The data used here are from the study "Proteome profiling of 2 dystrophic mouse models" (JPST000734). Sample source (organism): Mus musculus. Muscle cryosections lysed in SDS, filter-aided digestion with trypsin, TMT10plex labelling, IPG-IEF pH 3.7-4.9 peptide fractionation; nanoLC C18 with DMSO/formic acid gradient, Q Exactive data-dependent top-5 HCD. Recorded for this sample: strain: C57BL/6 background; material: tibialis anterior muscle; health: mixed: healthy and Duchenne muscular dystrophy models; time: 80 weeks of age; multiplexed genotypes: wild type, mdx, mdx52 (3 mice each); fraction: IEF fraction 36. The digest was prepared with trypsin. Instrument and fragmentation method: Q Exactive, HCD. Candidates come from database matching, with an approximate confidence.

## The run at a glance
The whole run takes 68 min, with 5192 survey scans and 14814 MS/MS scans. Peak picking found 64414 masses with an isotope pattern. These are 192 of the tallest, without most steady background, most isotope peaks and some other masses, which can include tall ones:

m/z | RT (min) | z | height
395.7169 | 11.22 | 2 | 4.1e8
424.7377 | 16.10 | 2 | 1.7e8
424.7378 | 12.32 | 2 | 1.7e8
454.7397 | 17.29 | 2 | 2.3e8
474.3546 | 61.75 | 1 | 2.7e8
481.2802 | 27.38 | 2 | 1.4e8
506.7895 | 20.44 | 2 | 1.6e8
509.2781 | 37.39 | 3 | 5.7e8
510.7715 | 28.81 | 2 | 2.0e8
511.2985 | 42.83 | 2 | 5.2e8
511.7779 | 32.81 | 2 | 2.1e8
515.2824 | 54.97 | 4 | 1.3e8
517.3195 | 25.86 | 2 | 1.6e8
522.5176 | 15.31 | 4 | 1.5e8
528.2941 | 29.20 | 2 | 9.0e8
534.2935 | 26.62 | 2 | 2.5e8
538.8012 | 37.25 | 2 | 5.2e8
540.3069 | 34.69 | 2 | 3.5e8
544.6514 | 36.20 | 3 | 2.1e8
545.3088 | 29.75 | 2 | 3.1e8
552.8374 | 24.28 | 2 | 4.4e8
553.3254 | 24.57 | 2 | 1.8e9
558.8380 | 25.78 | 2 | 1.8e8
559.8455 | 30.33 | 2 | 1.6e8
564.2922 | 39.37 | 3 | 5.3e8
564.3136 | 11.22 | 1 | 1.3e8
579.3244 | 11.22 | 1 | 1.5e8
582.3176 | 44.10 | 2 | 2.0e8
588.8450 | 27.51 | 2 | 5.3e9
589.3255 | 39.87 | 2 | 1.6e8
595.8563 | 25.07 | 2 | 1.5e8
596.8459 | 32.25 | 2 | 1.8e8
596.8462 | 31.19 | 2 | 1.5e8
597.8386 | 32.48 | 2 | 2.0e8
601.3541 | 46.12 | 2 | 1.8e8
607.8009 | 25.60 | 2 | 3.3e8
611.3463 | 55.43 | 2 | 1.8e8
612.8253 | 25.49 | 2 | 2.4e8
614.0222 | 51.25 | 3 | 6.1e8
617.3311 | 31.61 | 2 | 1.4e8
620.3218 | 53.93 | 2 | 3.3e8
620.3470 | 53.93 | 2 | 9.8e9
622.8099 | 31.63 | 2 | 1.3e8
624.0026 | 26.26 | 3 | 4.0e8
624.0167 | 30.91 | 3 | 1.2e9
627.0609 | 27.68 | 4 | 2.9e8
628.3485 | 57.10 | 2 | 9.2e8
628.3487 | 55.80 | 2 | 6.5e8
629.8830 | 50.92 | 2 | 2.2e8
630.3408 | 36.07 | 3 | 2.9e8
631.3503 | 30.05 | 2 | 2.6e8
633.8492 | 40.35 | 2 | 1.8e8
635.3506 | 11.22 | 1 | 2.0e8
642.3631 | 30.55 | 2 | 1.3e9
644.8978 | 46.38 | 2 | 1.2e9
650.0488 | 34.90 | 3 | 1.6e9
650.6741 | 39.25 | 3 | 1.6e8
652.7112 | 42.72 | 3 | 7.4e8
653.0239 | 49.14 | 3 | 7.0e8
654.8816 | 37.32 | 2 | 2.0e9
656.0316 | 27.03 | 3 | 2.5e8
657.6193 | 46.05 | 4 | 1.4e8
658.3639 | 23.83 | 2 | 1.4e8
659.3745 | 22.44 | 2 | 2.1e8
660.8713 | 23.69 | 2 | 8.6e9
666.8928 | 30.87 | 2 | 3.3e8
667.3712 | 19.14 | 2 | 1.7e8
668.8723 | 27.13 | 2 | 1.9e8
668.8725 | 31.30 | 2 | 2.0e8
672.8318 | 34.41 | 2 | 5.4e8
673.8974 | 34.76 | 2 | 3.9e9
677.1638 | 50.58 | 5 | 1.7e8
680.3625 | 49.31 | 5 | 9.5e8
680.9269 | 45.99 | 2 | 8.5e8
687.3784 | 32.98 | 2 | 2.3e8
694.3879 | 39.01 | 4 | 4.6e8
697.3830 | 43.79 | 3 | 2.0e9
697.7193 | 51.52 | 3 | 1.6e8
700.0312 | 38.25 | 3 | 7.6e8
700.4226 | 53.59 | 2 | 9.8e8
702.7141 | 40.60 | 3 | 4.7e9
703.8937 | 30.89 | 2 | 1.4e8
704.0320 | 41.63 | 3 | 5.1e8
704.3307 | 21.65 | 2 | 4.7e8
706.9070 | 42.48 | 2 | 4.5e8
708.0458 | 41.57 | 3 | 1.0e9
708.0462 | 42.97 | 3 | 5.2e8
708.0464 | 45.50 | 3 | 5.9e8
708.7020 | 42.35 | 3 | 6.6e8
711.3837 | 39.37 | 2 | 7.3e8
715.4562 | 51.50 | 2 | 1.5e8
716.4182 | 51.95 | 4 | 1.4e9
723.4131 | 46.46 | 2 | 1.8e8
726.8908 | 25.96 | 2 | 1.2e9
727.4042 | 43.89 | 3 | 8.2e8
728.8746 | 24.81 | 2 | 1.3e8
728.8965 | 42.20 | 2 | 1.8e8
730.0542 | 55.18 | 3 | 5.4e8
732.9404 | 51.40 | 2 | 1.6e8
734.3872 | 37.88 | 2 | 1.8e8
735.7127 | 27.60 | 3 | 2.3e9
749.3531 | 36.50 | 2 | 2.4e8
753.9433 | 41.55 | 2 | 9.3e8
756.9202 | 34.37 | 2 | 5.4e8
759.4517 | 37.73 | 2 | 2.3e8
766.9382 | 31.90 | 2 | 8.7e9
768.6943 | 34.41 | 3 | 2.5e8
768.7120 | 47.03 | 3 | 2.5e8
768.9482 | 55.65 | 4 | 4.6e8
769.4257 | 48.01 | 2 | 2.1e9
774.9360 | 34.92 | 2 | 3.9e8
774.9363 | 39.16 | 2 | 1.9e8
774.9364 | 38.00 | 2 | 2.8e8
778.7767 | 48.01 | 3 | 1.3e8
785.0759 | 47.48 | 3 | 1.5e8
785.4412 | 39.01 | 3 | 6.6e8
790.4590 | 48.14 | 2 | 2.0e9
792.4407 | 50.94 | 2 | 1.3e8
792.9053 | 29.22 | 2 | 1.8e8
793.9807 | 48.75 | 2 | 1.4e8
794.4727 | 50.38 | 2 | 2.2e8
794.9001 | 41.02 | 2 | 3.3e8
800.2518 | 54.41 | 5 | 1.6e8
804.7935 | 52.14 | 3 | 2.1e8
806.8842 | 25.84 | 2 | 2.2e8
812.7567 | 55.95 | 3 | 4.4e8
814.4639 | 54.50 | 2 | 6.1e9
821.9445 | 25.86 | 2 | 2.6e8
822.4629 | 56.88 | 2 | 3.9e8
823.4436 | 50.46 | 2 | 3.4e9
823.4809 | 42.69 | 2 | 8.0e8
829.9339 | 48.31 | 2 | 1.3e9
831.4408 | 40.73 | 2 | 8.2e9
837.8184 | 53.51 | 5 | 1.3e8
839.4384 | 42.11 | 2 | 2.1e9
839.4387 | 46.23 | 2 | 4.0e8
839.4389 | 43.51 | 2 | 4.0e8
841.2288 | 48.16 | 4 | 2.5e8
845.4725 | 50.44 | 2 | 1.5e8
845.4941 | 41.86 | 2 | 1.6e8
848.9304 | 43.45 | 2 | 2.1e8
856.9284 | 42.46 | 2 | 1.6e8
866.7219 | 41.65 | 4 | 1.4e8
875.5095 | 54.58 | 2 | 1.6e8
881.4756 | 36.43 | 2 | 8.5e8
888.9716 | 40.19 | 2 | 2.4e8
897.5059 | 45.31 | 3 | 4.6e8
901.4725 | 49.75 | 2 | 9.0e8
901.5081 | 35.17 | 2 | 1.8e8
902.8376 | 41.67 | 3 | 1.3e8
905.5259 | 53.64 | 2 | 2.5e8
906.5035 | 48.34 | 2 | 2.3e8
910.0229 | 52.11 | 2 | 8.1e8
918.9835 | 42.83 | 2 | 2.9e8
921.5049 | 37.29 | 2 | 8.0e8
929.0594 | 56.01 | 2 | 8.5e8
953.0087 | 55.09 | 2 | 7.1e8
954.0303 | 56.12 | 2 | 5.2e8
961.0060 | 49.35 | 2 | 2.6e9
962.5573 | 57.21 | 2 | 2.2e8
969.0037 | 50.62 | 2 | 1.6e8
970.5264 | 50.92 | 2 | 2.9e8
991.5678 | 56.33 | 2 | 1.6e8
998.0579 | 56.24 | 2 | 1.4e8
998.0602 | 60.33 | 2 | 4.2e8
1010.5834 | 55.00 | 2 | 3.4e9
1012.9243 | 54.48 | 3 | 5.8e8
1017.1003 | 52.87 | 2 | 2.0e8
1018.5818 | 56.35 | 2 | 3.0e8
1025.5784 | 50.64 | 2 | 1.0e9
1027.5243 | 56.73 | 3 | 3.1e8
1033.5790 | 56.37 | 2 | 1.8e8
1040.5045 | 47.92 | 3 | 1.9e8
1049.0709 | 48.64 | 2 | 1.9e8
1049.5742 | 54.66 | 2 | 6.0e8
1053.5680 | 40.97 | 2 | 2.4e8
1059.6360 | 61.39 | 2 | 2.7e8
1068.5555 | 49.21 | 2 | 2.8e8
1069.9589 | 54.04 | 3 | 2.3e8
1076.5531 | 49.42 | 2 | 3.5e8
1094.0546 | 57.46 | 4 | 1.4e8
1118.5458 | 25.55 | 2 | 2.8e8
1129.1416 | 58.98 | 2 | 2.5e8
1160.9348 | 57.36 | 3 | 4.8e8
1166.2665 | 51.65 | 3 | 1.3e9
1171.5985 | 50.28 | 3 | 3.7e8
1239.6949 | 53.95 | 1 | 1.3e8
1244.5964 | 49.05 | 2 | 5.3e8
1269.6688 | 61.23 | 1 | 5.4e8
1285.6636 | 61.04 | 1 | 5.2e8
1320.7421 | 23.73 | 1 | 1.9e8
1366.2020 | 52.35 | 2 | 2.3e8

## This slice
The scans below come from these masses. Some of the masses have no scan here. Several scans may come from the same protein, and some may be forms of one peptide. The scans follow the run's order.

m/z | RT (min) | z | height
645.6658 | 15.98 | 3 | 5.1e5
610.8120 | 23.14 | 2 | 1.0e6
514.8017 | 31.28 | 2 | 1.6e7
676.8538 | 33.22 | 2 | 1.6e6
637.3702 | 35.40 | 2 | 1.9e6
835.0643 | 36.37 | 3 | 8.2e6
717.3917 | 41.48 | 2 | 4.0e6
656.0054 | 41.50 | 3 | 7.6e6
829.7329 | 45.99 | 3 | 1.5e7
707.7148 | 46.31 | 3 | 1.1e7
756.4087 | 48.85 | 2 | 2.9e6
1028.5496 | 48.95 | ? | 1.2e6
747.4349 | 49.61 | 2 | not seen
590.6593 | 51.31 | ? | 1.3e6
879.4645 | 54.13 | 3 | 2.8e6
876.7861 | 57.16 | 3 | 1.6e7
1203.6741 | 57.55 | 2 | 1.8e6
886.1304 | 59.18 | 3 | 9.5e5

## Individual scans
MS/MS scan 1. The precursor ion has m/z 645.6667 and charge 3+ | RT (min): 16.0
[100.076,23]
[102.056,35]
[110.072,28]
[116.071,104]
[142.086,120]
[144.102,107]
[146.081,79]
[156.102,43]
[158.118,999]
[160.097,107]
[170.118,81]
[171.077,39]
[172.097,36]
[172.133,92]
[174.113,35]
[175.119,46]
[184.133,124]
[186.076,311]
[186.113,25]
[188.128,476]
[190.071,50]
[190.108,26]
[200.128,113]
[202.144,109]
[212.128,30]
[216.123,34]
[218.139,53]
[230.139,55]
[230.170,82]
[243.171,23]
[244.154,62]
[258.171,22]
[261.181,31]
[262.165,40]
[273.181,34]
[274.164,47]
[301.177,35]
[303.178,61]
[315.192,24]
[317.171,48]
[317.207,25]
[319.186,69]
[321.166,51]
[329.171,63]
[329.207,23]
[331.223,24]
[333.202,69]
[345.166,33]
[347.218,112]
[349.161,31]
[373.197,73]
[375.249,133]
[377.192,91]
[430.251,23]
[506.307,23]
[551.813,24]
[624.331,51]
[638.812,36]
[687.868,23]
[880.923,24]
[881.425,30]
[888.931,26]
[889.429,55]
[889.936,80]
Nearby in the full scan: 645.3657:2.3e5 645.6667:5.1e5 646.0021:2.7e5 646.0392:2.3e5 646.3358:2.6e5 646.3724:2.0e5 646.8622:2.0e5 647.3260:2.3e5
What each peak is: 102.056 [immonium E] | 175.119 [y1] | 230.170 [cleaved tag] | 303.178 [y3] | 345.166 [y6²⁺] | 430.251 [b2] | 551.813 [b6²⁺] | 624.331 [y10²⁺] | 687.868 [b9²⁺]
Candidates, best first: {"[TMT6plex]-AEEEGK[TMT6plex]GSQEEAGR": 0.90}
From: PAXIP1-associated glutamate-rich protein 1A (Pagr1a, Q99L02)

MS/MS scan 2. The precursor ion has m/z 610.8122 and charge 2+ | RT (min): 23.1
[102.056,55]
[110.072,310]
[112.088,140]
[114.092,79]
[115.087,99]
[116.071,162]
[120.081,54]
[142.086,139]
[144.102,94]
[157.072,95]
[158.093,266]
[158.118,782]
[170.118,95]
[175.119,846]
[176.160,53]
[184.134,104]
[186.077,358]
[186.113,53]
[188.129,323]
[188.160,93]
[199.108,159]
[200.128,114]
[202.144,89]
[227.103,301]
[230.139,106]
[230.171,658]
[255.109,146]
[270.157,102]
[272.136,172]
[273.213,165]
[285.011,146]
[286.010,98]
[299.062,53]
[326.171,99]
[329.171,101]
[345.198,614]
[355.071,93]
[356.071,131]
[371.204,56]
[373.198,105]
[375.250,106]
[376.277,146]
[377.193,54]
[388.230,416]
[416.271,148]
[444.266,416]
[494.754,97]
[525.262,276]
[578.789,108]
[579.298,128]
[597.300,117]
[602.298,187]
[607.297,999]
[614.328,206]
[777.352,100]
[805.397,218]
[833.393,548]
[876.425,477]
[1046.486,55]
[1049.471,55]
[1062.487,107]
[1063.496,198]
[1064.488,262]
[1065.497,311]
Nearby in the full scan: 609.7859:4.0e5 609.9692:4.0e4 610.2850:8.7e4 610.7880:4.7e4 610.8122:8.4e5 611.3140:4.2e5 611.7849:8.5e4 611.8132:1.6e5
What each peak is: 102.056 [immonium E] | 112.088 [immonium R-NH3] | 158.093 [y1-NH3] | 175.119 [y1] | 199.108 [internal PE-CO] | 227.103 [internal PE] | 230.171 [cleaved tag] | 272.136 [y2-NH3] | 326.171 [internal PEV] | 345.198 [b1] | 371.204 [y3-NH3] | 388.230 [y3] | 416.271 [a2] | 444.266 [b2] | 579.298 [a3] | 597.300 [y5-NH3] | 602.298 [p-NH3²⁺] | 607.297 [b3] | 614.328 [y5] | 777.352 [y6] | 805.397 [a5] | 833.393 [b5] | 876.425 [y7]
Candidates, best first: {"[TMT6plex]-DVM[Dioxidation]PEVNR": 0.90}
From: Glucose-6-phosphate isomerase (Gpi, P06745)

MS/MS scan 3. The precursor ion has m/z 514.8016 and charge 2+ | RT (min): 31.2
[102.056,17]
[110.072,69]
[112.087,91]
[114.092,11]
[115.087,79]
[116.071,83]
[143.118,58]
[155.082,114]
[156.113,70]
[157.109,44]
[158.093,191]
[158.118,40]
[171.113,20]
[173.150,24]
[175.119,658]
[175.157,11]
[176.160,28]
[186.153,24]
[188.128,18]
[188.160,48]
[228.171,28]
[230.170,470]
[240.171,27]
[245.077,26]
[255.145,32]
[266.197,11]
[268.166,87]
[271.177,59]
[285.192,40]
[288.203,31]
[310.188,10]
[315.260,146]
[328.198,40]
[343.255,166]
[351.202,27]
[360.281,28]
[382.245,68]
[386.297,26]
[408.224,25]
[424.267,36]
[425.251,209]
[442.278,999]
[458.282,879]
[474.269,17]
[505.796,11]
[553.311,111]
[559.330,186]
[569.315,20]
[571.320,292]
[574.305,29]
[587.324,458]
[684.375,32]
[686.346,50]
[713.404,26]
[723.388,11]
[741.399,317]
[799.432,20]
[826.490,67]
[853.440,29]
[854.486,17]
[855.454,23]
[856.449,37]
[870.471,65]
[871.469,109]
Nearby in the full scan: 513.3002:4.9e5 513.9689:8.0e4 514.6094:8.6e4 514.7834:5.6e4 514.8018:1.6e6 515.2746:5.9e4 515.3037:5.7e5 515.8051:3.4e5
What each peak is: 102.056 [immonium E] | 112.087 [immonium R-NH3] | 143.118 [internal GL-CO] | 155.082 [internal PG] | 157.109 [y1-H2O] | 158.093 [y1-NH3] | 171.113 [internal GL] | 175.119 [y1] | 230.170 [cleaved tag] | 245.077 [internal DE] | 268.166 [internal PGL] | 271.177 [y2-NH3] | 288.203 [y2] | 315.260 [a1] | 328.198 [y3-NH3] | 343.255 [b1] | 424.267 [y4-H2O] | 425.251 [y4-NH3] | 442.278 [y4] | 458.282 [b2] | 505.796 [p-H2O²⁺] | 553.311 [y5-H2O] | 559.330 [a3] | 569.315 [b3-H2O] | 571.320 [y5] | 587.324 [b3] | 684.375 [b4] | 686.346 [y6] | 713.404 [a5] | 723.388 [b5-H2O] | 741.399 [b5] | 826.490 [a6] | 854.486 [b6]
Candidates, best first: {"[TMT6plex]-IDEPGLR": 0.99}
From: Xaa-Pro dipeptidase (Pepd, Q11136)

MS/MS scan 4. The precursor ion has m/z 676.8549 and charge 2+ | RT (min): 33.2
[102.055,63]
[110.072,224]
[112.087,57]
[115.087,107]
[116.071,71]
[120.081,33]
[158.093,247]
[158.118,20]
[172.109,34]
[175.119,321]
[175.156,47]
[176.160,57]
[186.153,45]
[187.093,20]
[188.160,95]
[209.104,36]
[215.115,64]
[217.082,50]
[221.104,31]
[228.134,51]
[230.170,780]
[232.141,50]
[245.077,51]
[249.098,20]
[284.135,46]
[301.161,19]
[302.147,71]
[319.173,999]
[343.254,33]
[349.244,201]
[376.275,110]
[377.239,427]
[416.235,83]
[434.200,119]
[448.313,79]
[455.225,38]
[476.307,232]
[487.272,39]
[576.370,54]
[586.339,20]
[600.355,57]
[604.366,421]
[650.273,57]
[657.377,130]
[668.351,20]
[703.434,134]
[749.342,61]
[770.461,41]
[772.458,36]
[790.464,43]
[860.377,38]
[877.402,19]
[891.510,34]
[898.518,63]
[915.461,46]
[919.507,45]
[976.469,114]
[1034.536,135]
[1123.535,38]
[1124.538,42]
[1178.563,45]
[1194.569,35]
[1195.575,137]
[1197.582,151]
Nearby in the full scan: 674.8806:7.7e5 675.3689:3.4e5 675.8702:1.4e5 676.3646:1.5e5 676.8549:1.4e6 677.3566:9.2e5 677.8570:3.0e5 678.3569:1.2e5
What each peak is: 102.055 [immonium E] | 112.087 [immonium R-NH3] | 120.081 [immonium F] | 158.093 [y1-NH3] | 175.119 [y1] | 215.115 [y2-NH3] | 217.082 [internal SE] | 228.134 [internal VQ] | 230.170 [cleaved tag] | 232.141 [y2] | 245.077 [internal ED] | 301.161 [y3-H2O] | 302.147 [y3-NH3] | 319.173 [y3] | 349.244 [a1] | 377.239 [b1] | 434.200 [y4] | 448.313 [a2] | 476.307 [b2] | 576.370 [a3] | 604.366 [b3] | 650.273 [y6] | 703.434 [b4] | 749.342 [y7] | 772.458 [b5-H2O] | 790.464 [b5] | 860.377 [y8-NH3] | 877.402 [y8] | 891.510 [a6] | 919.507 [b6] | 976.469 [y9] | 1034.536 [b7]
Candidates, best first: {"[TMT6plex]-FVQVSEDSGR": 0.99}
From: SLIT-ROBO Rho GTPase-activating protein 2 (Srgap2, Q91Z67)

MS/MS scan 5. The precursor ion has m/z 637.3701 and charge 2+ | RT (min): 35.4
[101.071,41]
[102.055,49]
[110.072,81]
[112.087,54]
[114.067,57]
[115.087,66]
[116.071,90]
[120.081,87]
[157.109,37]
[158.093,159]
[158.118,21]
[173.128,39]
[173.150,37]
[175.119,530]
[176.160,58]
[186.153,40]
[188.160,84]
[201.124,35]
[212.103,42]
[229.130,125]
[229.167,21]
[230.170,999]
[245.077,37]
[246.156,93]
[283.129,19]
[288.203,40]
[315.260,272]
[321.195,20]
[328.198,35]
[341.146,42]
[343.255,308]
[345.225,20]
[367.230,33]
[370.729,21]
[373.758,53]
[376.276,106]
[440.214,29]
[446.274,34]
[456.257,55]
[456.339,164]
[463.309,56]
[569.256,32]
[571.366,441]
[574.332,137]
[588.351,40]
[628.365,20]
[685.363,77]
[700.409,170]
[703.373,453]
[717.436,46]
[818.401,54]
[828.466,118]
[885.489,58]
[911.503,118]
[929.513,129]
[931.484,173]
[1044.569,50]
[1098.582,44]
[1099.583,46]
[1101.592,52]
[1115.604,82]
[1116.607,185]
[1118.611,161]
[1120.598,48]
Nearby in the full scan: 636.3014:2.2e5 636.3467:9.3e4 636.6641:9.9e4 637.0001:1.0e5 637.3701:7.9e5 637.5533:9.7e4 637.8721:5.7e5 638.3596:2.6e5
What each peak is: 101.071 [immonium Q] | 102.055 [immonium E] | 112.087 [immonium R-NH3] | 157.109 [y1-H2O] | 158.093 [y1-NH3] | 173.128 [internal TV-CO] | 175.119 [y1] | 201.124 [internal TV] | 229.130 [y2-NH3] | 230.170 [cleaved tag] | 245.077 [internal DE] | 246.156 [y2] | 315.260 [a1] | 328.198 [y3-NH3] | 343.255 [b1] | 345.225 [y3] | 446.274 [y4] | 456.339 [b2] | 571.366 [b3] | 574.332 [y5] | 628.365 [p-H2O²⁺] | 685.363 [y6-H2O] | 700.409 [b4] | 703.373 [y6] | 818.401 [y7] | 828.466 [b5] | 911.503 [b6-H2O] | 929.513 [b6] | 931.484 [y8]
Candidates, best first: {"[TMT6plex]-ILDEQTVAR": 0.99}
From: E3 ubiquitin-protein ligase NEURL1 (Neurl1, Q923S6)

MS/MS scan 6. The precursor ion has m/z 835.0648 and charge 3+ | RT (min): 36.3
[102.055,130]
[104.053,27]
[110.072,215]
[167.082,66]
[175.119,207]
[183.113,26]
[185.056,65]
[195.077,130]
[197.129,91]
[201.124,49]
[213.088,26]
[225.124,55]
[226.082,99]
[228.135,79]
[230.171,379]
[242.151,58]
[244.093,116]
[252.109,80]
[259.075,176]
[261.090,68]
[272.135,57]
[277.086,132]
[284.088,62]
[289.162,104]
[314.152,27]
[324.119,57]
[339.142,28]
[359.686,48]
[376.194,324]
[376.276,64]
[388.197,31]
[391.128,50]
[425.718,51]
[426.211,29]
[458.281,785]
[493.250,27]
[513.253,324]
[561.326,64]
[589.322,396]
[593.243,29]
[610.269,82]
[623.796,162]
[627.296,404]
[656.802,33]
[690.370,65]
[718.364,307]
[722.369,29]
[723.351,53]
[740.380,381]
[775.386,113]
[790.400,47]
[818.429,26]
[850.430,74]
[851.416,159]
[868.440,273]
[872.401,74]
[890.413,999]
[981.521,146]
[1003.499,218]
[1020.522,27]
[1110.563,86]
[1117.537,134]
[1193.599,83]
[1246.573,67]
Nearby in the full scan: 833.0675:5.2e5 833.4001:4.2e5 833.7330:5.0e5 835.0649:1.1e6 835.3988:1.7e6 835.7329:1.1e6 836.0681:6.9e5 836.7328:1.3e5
What each peak is: 102.055 [immonium E] | 104.053 [immonium M] | 110.072 [immonium H] | 175.119 [y1] | 226.082 [internal NE-H2O] | 228.135 [internal LN] | 230.171 [cleaved tag] | 242.151 [internal IQ] | 244.093 [internal NE] | 252.109 [internal NH] | 259.075 [internal EM[Oxidation]-H2O] | 261.090 [internal ME] | 272.135 [y2-NH3] | 277.086 [internal EM[Oxidation]] | 289.162 [y2] | 314.152 [y5²⁺] | 339.142 [internal NHS] | 359.686 [b3²⁺] | 376.194 [y3] | 388.197 [b4²⁺] | 391.128 [internal NEM[Oxidation]] | 425.718 [y7-H2O²⁺] | 426.211 [y7-NH3²⁺] | 458.281 [b1] | 493.250 [b6-H2O²⁺] | 513.253 [y4] | 561.326 [a2] | 589.322 [b2] | 610.269 [y5-NH3] | 623.796 [b8²⁺] | 627.296 [y5] | 690.370 [a3] | 718.364 [b3] | 722.369 [y6-H2O] | 723.351 [y6-NH3] | 740.380 [y6] | 775.386 [b4] | 850.430 [y7-H2O] | 851.416 [y7-NH3] | 868.440 [y7] | 872.401 [b5-H2O] | 890.413 [b5] | 981.521 [y8] | 1003.499 [b6] | 1110.563 [y9] | 1117.537 [b7] | 1193.599 [y10-CH4SO] | 1246.573 [b8]
Candidates, best first: {"[TMT6plex]-K[Succinyl]MEGDLNEM[Oxidation]EIQLNHSNR": 0.90}
From: Myosin-1 (Myh1, Q5SX40) (or a close relative)

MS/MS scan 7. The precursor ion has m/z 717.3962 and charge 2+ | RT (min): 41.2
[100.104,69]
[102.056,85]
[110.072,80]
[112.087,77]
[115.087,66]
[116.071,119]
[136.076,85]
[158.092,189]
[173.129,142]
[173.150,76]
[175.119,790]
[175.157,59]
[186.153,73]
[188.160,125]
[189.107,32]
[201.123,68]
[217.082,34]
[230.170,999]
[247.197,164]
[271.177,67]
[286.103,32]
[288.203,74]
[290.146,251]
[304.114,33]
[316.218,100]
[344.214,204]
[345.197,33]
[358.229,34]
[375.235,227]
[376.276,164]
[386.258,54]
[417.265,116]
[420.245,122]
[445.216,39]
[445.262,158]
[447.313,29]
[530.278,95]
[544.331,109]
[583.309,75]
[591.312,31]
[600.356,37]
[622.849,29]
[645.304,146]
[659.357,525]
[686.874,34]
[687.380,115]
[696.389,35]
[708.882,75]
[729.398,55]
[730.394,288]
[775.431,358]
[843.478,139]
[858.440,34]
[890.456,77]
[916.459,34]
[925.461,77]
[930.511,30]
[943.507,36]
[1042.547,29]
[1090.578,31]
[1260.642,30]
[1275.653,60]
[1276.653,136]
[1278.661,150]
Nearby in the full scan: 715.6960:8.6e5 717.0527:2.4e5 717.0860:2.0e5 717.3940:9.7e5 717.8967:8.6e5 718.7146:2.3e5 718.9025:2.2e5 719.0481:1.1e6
What each peak is: 102.056 [immonium E] | 112.087 [immonium R-NH3] | 158.092 [y1-NH3] | 173.129 [internal TV-CO] | 175.119 [y1] | 201.123 [internal TV] | 217.082 [internal SE] | 230.170 [cleaved tag] | 271.177 [y2-NH3] | 286.103 [internal SES-H2O] | 288.203 [y2] | 304.114 [internal SES] | 316.218 [a1] | 344.214 [b1] | 375.235 [y3] | 417.265 [a2] | 445.262 [b2] | 544.331 [b3] | 591.312 [y5] | 659.357 [b4] | 708.882 [p-NH3²⁺] | 730.394 [b5] | 775.431 [y7] | 843.478 [b6] | 890.456 [y8] | 930.511 [b7] | 1090.578 [y10]
Candidates, best first: {"[TMT6plex]-NTVDAISESLR": 0.99}
From: Polycystin-2 (Pkd2, O35245)

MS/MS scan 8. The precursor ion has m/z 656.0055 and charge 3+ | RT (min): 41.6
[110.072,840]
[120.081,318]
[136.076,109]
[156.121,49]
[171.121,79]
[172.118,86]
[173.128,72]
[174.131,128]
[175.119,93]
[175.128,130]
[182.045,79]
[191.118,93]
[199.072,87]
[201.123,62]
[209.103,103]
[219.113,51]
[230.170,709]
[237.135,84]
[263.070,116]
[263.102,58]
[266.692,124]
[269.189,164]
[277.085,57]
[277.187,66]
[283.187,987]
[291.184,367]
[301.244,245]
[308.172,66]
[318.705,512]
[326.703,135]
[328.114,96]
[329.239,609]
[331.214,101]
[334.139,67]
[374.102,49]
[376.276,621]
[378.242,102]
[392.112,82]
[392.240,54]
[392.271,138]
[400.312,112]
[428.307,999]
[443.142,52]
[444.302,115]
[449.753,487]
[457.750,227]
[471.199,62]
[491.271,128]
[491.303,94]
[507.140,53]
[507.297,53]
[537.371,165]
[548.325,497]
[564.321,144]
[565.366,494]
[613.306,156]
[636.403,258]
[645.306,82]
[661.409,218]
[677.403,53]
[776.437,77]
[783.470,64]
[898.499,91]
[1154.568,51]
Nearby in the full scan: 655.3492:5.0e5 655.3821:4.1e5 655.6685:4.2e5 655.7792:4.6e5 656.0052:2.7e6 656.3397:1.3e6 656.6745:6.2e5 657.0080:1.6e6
What each peak is: none made
Candidates, best first: no peptide assigned

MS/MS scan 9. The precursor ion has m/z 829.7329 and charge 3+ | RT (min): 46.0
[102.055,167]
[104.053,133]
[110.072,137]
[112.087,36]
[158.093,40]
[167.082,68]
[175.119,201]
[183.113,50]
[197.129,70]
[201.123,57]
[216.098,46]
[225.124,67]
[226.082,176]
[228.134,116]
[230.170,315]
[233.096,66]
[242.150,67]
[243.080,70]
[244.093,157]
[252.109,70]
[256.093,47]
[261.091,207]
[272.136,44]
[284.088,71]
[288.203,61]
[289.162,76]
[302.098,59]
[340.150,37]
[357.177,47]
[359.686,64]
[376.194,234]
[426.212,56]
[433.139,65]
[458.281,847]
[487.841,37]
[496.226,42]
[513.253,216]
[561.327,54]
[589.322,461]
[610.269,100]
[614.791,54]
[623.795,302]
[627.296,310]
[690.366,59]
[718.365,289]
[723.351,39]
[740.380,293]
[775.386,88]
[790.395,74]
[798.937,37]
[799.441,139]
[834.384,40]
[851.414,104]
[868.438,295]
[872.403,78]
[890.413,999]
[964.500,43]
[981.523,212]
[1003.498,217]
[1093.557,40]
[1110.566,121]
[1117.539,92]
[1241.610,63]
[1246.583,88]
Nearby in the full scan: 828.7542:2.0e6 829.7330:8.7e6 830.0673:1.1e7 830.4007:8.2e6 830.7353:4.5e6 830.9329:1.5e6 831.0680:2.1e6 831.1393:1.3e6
Relative to scan 6, this peptide measures about 16.00 Da lighter. Recurring here: scan 6's y2, y3, y4, y5, y6, y7, y8 and y9.
What each peak is: 102.055 [immonium E] | 104.053 [immonium M] | 110.072 [immonium H] | 112.087 [immonium R-NH3] | 158.093 [y1-NH3] | 175.119 [y1] | 216.098 [internal NE-CO] | 226.082 [internal NE-H2O] | 228.134 [internal LN] | 230.170 [cleaved tag] | 233.096 [internal ME-CO] | 242.150 [internal IQ] | 243.080 [internal ME-H2O] | 244.093 [internal NE] | 252.109 [internal NH] | 261.091 [internal ME] | 272.136 [y2-NH3] | 284.088 [internal EGD-H2O] | 289.162 [y2] | 302.098 [internal EGD] | 357.177 [internal LNE] | 359.686 [b3²⁺] | 376.194 [y3] | 426.212 [y7-NH3²⁺] | 433.139 [internal MEGD] | 458.281 [b1] | 496.226 [y4-NH3] | 513.253 [y4] | 561.327 [a2] | 589.322 [b2] | 610.269 [y5-NH3] | 614.791 [b8-H2O²⁺] | 623.795 [b8²⁺] | 627.296 [y5] | 690.366 [a3] | 718.365 [b3] | 723.351 [y6-NH3] | 740.380 [y6] | 775.386 [b4] | 851.414 [y7-NH3] | 868.438 [y7] | 872.403 [b5-H2O] | 890.413 [b5] | 964.500 [y8-NH3] | 981.523 [y8] | 1003.498 [b6] | 1110.566 [y9] | 1117.539 [b7] | 1241.610 [y10] | 1246.583 [b8]
Candidates, best first: {"[TMT6plex]-K[Succinyl]MEGDLNEMEIQLNHSNR": 0.90}
From: Myosin-1 (Myh1, Q5SX40) (or a close relative)

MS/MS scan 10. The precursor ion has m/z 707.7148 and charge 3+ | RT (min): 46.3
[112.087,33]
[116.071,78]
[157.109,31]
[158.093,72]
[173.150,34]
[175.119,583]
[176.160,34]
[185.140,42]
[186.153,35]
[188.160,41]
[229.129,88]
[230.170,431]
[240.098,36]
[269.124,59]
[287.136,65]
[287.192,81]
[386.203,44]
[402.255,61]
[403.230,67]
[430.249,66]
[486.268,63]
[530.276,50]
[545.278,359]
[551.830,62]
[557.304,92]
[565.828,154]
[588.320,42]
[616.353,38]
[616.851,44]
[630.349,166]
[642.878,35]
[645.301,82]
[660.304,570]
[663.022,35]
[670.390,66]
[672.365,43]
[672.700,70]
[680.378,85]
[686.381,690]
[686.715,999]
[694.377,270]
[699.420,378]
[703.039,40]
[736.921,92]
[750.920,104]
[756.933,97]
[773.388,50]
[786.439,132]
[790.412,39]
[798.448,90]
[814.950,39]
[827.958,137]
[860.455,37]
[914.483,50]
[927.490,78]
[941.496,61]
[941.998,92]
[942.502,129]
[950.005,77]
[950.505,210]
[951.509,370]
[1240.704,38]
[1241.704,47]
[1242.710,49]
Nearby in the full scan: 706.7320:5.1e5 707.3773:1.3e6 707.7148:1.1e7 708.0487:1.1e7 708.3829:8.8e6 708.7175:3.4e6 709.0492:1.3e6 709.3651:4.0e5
What each peak is: 112.087 [immonium R-NH3] | 157.109 [y1-H2O] | 158.093 [y1-NH3] | 175.119 [y1] | 230.170 [cleaved tag] | 287.136 [y2-NH3] | 287.192 [b1] | 386.203 [y3-NH3] | 403.230 [y3] | 486.268 [y4-CH4SO] | 545.278 [b3] | 557.304 [y5-CH4SO] | 565.828 [b6²⁺] | 630.349 [b7²⁺] | 660.304 [b4] | 670.390 [y6-CH4SO] | 686.381 [p-CH4SO³⁺] | 686.715 [p-CH4SO³⁺ iso1] | 694.377 [b8²⁺] | 750.920 [b9²⁺] | 773.388 [b5] | 786.439 [b10²⁺] | 798.448 [y7-CH4SO] | 927.490 [y8-CH4SO]
Candidates, best first: {"[TMT6plex]-GQ[Deamidated]EDLK[TMT6plex]EQLAM[Oxidation]VER": 0.98}
From: Myosin-1 (Myh1, Q5SX40) (or a close relative)

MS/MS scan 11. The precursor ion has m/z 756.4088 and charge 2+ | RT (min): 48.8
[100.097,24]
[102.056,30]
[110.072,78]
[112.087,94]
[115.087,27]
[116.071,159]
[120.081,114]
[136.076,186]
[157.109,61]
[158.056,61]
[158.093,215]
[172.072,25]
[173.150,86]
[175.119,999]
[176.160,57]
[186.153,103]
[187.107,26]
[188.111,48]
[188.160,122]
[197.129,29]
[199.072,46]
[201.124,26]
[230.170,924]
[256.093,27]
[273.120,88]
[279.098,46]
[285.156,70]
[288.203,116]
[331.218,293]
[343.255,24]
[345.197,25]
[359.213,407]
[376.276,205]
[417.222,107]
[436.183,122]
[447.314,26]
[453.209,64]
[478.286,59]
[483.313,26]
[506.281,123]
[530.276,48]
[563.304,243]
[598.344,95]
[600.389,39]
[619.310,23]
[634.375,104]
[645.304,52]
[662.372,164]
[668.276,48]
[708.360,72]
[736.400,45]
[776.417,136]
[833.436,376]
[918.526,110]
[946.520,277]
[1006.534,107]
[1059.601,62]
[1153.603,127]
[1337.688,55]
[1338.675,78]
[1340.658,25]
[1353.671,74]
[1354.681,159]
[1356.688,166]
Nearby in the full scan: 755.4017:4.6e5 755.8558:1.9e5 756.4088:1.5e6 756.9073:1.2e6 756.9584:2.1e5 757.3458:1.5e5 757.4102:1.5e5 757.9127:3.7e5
What each peak is: 102.056 [immonium E] | 112.087 [immonium R-NH3] | 120.081 [immonium F] | 136.076 [immonium Y] | 157.109 [y1-H2O] | 158.093 [y1-NH3] | 172.072 [internal NG] | 175.119 [y1] | 230.170 [cleaved tag] | 273.120 [y2-NH3] | 279.098 [internal YD] | 285.156 [internal NGL] | 331.218 [a1] | 359.213 [b1] | 436.183 [y3-NH3] | 453.209 [y3] | 478.286 [a2] | 506.281 [b2] | 563.304 [b3] | 634.375 [a4] | 662.372 [b4] | 736.400 [y6] | 776.417 [b5] | 833.436 [b6] | 918.526 [a7] | 946.520 [b7] | 1006.534 [y9] | 1059.601 [b8] | 1153.603 [y10] | 1337.688 [b10]
Candidates, best first: {"[TMT6plex]-EFGVNGLIYDR": 0.99}
From: Glycerophosphocholine phosphodiesterase GPCPD1 (Gpcpd1, Q8C0L9)

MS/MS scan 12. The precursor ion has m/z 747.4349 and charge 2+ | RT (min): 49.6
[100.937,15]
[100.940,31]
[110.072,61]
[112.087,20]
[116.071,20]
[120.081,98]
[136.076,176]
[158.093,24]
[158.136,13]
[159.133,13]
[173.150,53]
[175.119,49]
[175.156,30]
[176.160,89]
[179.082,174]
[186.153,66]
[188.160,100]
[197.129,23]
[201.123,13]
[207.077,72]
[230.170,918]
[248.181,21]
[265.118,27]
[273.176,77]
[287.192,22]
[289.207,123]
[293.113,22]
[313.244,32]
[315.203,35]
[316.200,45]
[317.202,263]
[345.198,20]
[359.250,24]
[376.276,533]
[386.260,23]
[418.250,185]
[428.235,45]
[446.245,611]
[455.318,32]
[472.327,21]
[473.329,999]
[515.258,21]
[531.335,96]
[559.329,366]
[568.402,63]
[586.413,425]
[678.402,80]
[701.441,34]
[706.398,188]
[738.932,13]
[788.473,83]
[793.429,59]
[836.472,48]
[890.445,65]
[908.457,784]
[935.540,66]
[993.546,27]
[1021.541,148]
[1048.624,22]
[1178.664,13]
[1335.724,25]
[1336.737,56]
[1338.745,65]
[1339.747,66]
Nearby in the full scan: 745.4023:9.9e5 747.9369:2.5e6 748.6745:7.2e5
What each peak is: 120.081 [immonium F] | 230.170 [cleaved tag] | 289.207 [a1] | 317.202 [b1] | 359.250 [y1-NH3] | 376.276 [y1] | 418.250 [a2] | 428.235 [b2-H2O] | 446.245 [b2] | 455.318 [y2-H2O] | 473.329 [y2] | 531.335 [a3] | 559.329 [b3] | 568.402 [y3-H2O] | 586.413 [y3] | 678.402 [a4] | 701.441 [y4] | 706.398 [b4] | 788.473 [y5] | 793.429 [b5] | 890.445 [b6-H2O] | 908.457 [b6] | 935.540 [y6] | 993.546 [a7] | 1021.541 [b7] | 1048.624 [y7]
Candidates, best first: {"[TMT6plex]-SELFSDLPK[TMT6plex]": 0.99}
From: Probable arginine--tRNA ligase, mitochondrial (Rars2, Q3U186)

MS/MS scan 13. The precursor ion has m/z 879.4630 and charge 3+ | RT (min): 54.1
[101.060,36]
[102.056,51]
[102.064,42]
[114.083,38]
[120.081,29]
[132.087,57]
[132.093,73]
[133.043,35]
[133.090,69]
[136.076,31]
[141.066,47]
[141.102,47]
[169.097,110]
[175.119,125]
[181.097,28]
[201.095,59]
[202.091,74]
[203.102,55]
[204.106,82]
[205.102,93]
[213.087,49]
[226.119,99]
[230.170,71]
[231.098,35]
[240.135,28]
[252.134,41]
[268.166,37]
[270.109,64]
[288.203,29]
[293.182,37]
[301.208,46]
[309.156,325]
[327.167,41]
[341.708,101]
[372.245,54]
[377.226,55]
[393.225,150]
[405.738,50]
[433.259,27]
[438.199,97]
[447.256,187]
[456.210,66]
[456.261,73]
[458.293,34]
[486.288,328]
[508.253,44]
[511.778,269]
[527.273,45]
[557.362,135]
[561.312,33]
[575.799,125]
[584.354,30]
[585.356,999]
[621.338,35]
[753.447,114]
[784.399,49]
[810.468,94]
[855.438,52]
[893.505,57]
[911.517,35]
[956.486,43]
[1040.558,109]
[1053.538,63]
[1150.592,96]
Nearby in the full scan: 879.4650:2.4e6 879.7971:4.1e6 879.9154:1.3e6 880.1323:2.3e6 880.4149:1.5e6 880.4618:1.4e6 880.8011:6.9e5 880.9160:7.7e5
What each peak is: none made
Candidates, best first: not identified

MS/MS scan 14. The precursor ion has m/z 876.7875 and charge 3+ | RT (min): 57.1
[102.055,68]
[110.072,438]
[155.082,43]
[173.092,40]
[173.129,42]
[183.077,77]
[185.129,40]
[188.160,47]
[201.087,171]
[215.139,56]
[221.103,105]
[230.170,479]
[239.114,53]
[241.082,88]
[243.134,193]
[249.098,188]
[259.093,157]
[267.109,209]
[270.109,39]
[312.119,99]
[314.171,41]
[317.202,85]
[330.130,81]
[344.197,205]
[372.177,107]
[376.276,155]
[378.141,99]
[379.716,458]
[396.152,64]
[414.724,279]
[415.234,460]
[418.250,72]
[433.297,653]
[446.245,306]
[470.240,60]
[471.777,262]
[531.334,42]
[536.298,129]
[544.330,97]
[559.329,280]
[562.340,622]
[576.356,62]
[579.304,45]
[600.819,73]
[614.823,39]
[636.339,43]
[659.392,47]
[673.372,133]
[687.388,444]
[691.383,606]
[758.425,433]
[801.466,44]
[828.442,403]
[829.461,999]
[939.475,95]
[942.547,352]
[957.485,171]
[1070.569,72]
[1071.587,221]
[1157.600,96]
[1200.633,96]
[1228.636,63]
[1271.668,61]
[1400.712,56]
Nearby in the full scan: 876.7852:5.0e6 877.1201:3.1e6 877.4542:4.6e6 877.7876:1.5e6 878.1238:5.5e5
What each peak is: 102.055 [immonium E] | 110.072 [immonium H] | 173.092 [internal EA-CO] | 183.077 [internal EA-H2O] | 185.129 [internal AL] | 201.087 [internal EA] | 215.139 [internal EL-CO] | 230.170 [cleaved tag] | 239.114 [internal EH-CO] | 241.082 [internal EE-H2O] | 243.134 [internal EL] | 249.098 [internal EH-H2O] | 259.093 [internal EE] | 267.109 [internal EH] | 312.119 [internal EEA-H2O] | 314.171 [internal ALE] | 317.202 [b1] | 330.130 [internal EEA] | 372.177 [internal LEE] | 376.276 [y1] | 378.141 [internal EHE-H2O] | 396.152 [internal EHE] | 414.724 [y5²⁺] | 418.250 [a2] | 433.297 [y2] | 446.245 [b2] | 470.240 [y6-H2O²⁺] | 531.334 [a3] | 544.330 [y3-H2O] | 559.329 [b3] | 562.340 [y3] | 579.304 [y8²⁺] | 614.823 [y9²⁺] | 659.392 [a4] | 673.372 [y4-H2O] | 687.388 [b4] | 691.383 [y4] | 758.425 [b5] | 801.466 [a6] | 828.442 [y5] | 829.461 [b6] | 939.475 [y6-H2O] | 942.547 [b7] | 957.485 [y6] | 1070.569 [y7] | 1071.587 [b8] | 1157.600 [y8] | 1200.633 [b9] | 1228.636 [y9] | 1271.668 [b10] | 1400.712 [b11]
Candidates, best first: {"[TMT6plex]-SELQAALEEAEASLEHEEGK[TMT6plex]": 0.99}
From: Myosin-1 (Myh1, Q5SX40)

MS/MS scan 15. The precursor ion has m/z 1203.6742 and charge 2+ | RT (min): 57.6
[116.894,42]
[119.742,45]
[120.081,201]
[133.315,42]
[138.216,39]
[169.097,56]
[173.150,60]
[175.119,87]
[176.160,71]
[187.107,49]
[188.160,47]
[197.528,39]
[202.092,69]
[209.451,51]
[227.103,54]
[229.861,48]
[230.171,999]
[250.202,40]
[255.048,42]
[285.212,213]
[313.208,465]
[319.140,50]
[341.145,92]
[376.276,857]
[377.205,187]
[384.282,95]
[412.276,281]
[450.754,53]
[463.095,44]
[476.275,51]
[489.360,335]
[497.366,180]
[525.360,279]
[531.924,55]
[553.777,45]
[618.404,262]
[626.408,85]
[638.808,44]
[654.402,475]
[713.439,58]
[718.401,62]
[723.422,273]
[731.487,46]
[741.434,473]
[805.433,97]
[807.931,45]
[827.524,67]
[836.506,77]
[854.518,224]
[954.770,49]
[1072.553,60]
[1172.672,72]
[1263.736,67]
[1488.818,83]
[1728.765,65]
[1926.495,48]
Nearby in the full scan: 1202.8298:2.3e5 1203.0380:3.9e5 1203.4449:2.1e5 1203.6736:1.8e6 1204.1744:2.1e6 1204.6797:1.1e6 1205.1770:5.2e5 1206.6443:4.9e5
What each peak is: 120.081 [immonium F] | 230.171 [cleaved tag] | 319.140 [internal GFN] | 341.145 [internal PEN] | 376.276 [y1] | 377.205 [b1] | 412.276 [b2-CH4SO] | 476.275 [b2] | 489.360 [y2] | 525.360 [b3-CH4SO] | 618.404 [y3] | 654.402 [b4-CH4SO] | 718.401 [b4] | 731.487 [y4] | 741.434 [b5-CH4SO] | 805.433 [b5] | 827.524 [y5-H2O] | 854.518 [b6-CH4SO] | 1488.818 [y11]
Candidates, best first: {"[TMT6plex]-M[Oxidation]VLESLPENVGFNIEIK[TMT6plex]": 0.99}
From: Glycerophosphocholine phosphodiesterase GPCPD1 (Gpcpd1, Q8C0L9)

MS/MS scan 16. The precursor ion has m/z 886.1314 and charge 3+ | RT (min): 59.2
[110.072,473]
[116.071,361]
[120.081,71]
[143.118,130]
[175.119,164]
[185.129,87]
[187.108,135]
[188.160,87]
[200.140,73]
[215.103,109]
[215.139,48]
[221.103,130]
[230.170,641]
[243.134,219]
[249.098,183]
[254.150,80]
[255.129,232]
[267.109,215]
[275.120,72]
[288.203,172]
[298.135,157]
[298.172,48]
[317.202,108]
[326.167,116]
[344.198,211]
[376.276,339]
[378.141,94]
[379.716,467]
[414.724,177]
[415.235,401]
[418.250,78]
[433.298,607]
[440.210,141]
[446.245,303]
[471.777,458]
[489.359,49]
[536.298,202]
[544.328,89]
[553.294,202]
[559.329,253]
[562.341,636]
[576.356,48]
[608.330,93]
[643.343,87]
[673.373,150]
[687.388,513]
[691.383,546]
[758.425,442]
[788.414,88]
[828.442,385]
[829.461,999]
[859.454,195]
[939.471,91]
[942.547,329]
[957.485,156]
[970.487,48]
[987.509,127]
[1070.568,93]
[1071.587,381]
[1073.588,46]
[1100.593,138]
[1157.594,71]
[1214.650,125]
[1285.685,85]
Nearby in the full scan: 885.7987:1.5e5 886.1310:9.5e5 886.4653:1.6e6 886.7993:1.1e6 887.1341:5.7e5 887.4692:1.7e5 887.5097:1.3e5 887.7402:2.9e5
Relative to scan 14, the neutral mass is about 28.03 Da heavier. Shared peaks include that scan's y2, y3, y4, y5, y5²⁺, y6, y7 and y8.
What each peak is: 110.072 [immonium H] | 185.129 [internal AL] | 187.108 [internal E[Methyl]A-CO] | 215.103 [internal E[Methyl]A] | 215.139 [internal EL-CO] | 230.170 [cleaved tag] | 243.134 [internal EL] | 249.098 [internal EH-H2O] | 267.109 [internal EH] | 317.202 [b1] | 376.276 [y1] | 414.724 [y5²⁺] | 418.250 [a2] | 433.298 [y2] | 446.245 [b2] | 544.328 [y3-H2O] | 559.329 [b3] | 562.341 [y3] | 673.373 [y4-H2O] | 687.388 [b4] | 691.383 [y4] | 758.425 [b5] | 828.442 [y5] | 829.461 [b6] | 939.471 [y6-H2O] | 942.547 [b7] | 957.485 [y6] | 1070.568 [y7] | 1071.587 [b8] | 1157.594 [y8] | 1214.650 [b9] | 1285.685 [b10]
Candidates, best first: {"[TMT6plex]-SELQAALEE[Methyl]AE[Methyl]ASLEHEEGK[TMT6plex]": 0.90}
From: Myosin-1 (Myh1, Q5SX40)

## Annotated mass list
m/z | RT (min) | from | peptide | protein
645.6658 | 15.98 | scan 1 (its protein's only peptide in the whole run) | [TMT6plex]-AEEEGK[TMT6plex]GSQEEAGR | Pagr1a (rests on one peptide)
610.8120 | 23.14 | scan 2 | [TMT6plex]-DVM[Dioxidation]PEVNR | Gpi
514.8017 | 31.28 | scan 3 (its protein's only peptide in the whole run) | [TMT6plex]-IDEPGLR | Pepd (rests on one peptide)
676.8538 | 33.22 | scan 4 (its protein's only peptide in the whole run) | [TMT6plex]-FVQVSEDSGR | Srgap2 (rests on one peptide)
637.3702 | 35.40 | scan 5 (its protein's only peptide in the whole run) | [TMT6plex]-ILDEQTVAR | Neurl1 (rests on one peptide)
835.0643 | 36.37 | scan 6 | [TMT6plex]-K[Succinyl]MEGDLNEM[Oxidation]EIQLNHSNR | Myh1 (or a close relative)
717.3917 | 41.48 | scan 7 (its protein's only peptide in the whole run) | [TMT6plex]-NTVDAISESLR | Pkd2 (rests on one peptide)
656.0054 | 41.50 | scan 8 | not assigned | -
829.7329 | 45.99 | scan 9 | [TMT6plex]-K[Succinyl]MEGDLNEMEIQLNHSNR | Myh1 (or a close relative)
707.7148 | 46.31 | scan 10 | [TMT6plex]-GQ[Deamidated]EDLK[TMT6plex]EQLAM[Oxidation]VER | Myh1 (or a close relative)
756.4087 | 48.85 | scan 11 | [TMT6plex]-EFGVNGLIYDR | Gpcpd1
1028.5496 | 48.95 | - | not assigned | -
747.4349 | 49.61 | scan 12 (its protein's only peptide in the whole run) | [TMT6plex]-SELFSDLPK[TMT6plex] | Rars2 (rests on one peptide)
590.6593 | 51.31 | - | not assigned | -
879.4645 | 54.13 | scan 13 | not assigned | -
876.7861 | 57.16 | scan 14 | [TMT6plex]-SELQAALEEAEASLEHEEGK[TMT6plex] | Myh1
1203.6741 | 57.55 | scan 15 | [TMT6plex]-M[Oxidation]VLESLPENVGFNIEIK[TMT6plex] | Gpcpd1
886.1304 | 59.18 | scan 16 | [TMT6plex]-SELQAALEE[Methyl]AE[Methyl]ASLEHEEGK[TMT6plex] | Myh1

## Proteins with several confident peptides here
- Scans 6, 9, 10, 14 and 16: 3 peptides of Myosin-1 (Myh1, Q5SX40). These scans cover residues 1545-1564, 1624-1641 and 1670-1683 of its 1942 residues. 2 of the peptides could also come from a close relative.
- Scans 11 and 15: 2 peptides of Glycerophosphocholine phosphodiesterase GPCPD1 (Gpcpd1, Q8C0L9). These scans cover residues 446-462 and 603-613 of its 675 residues.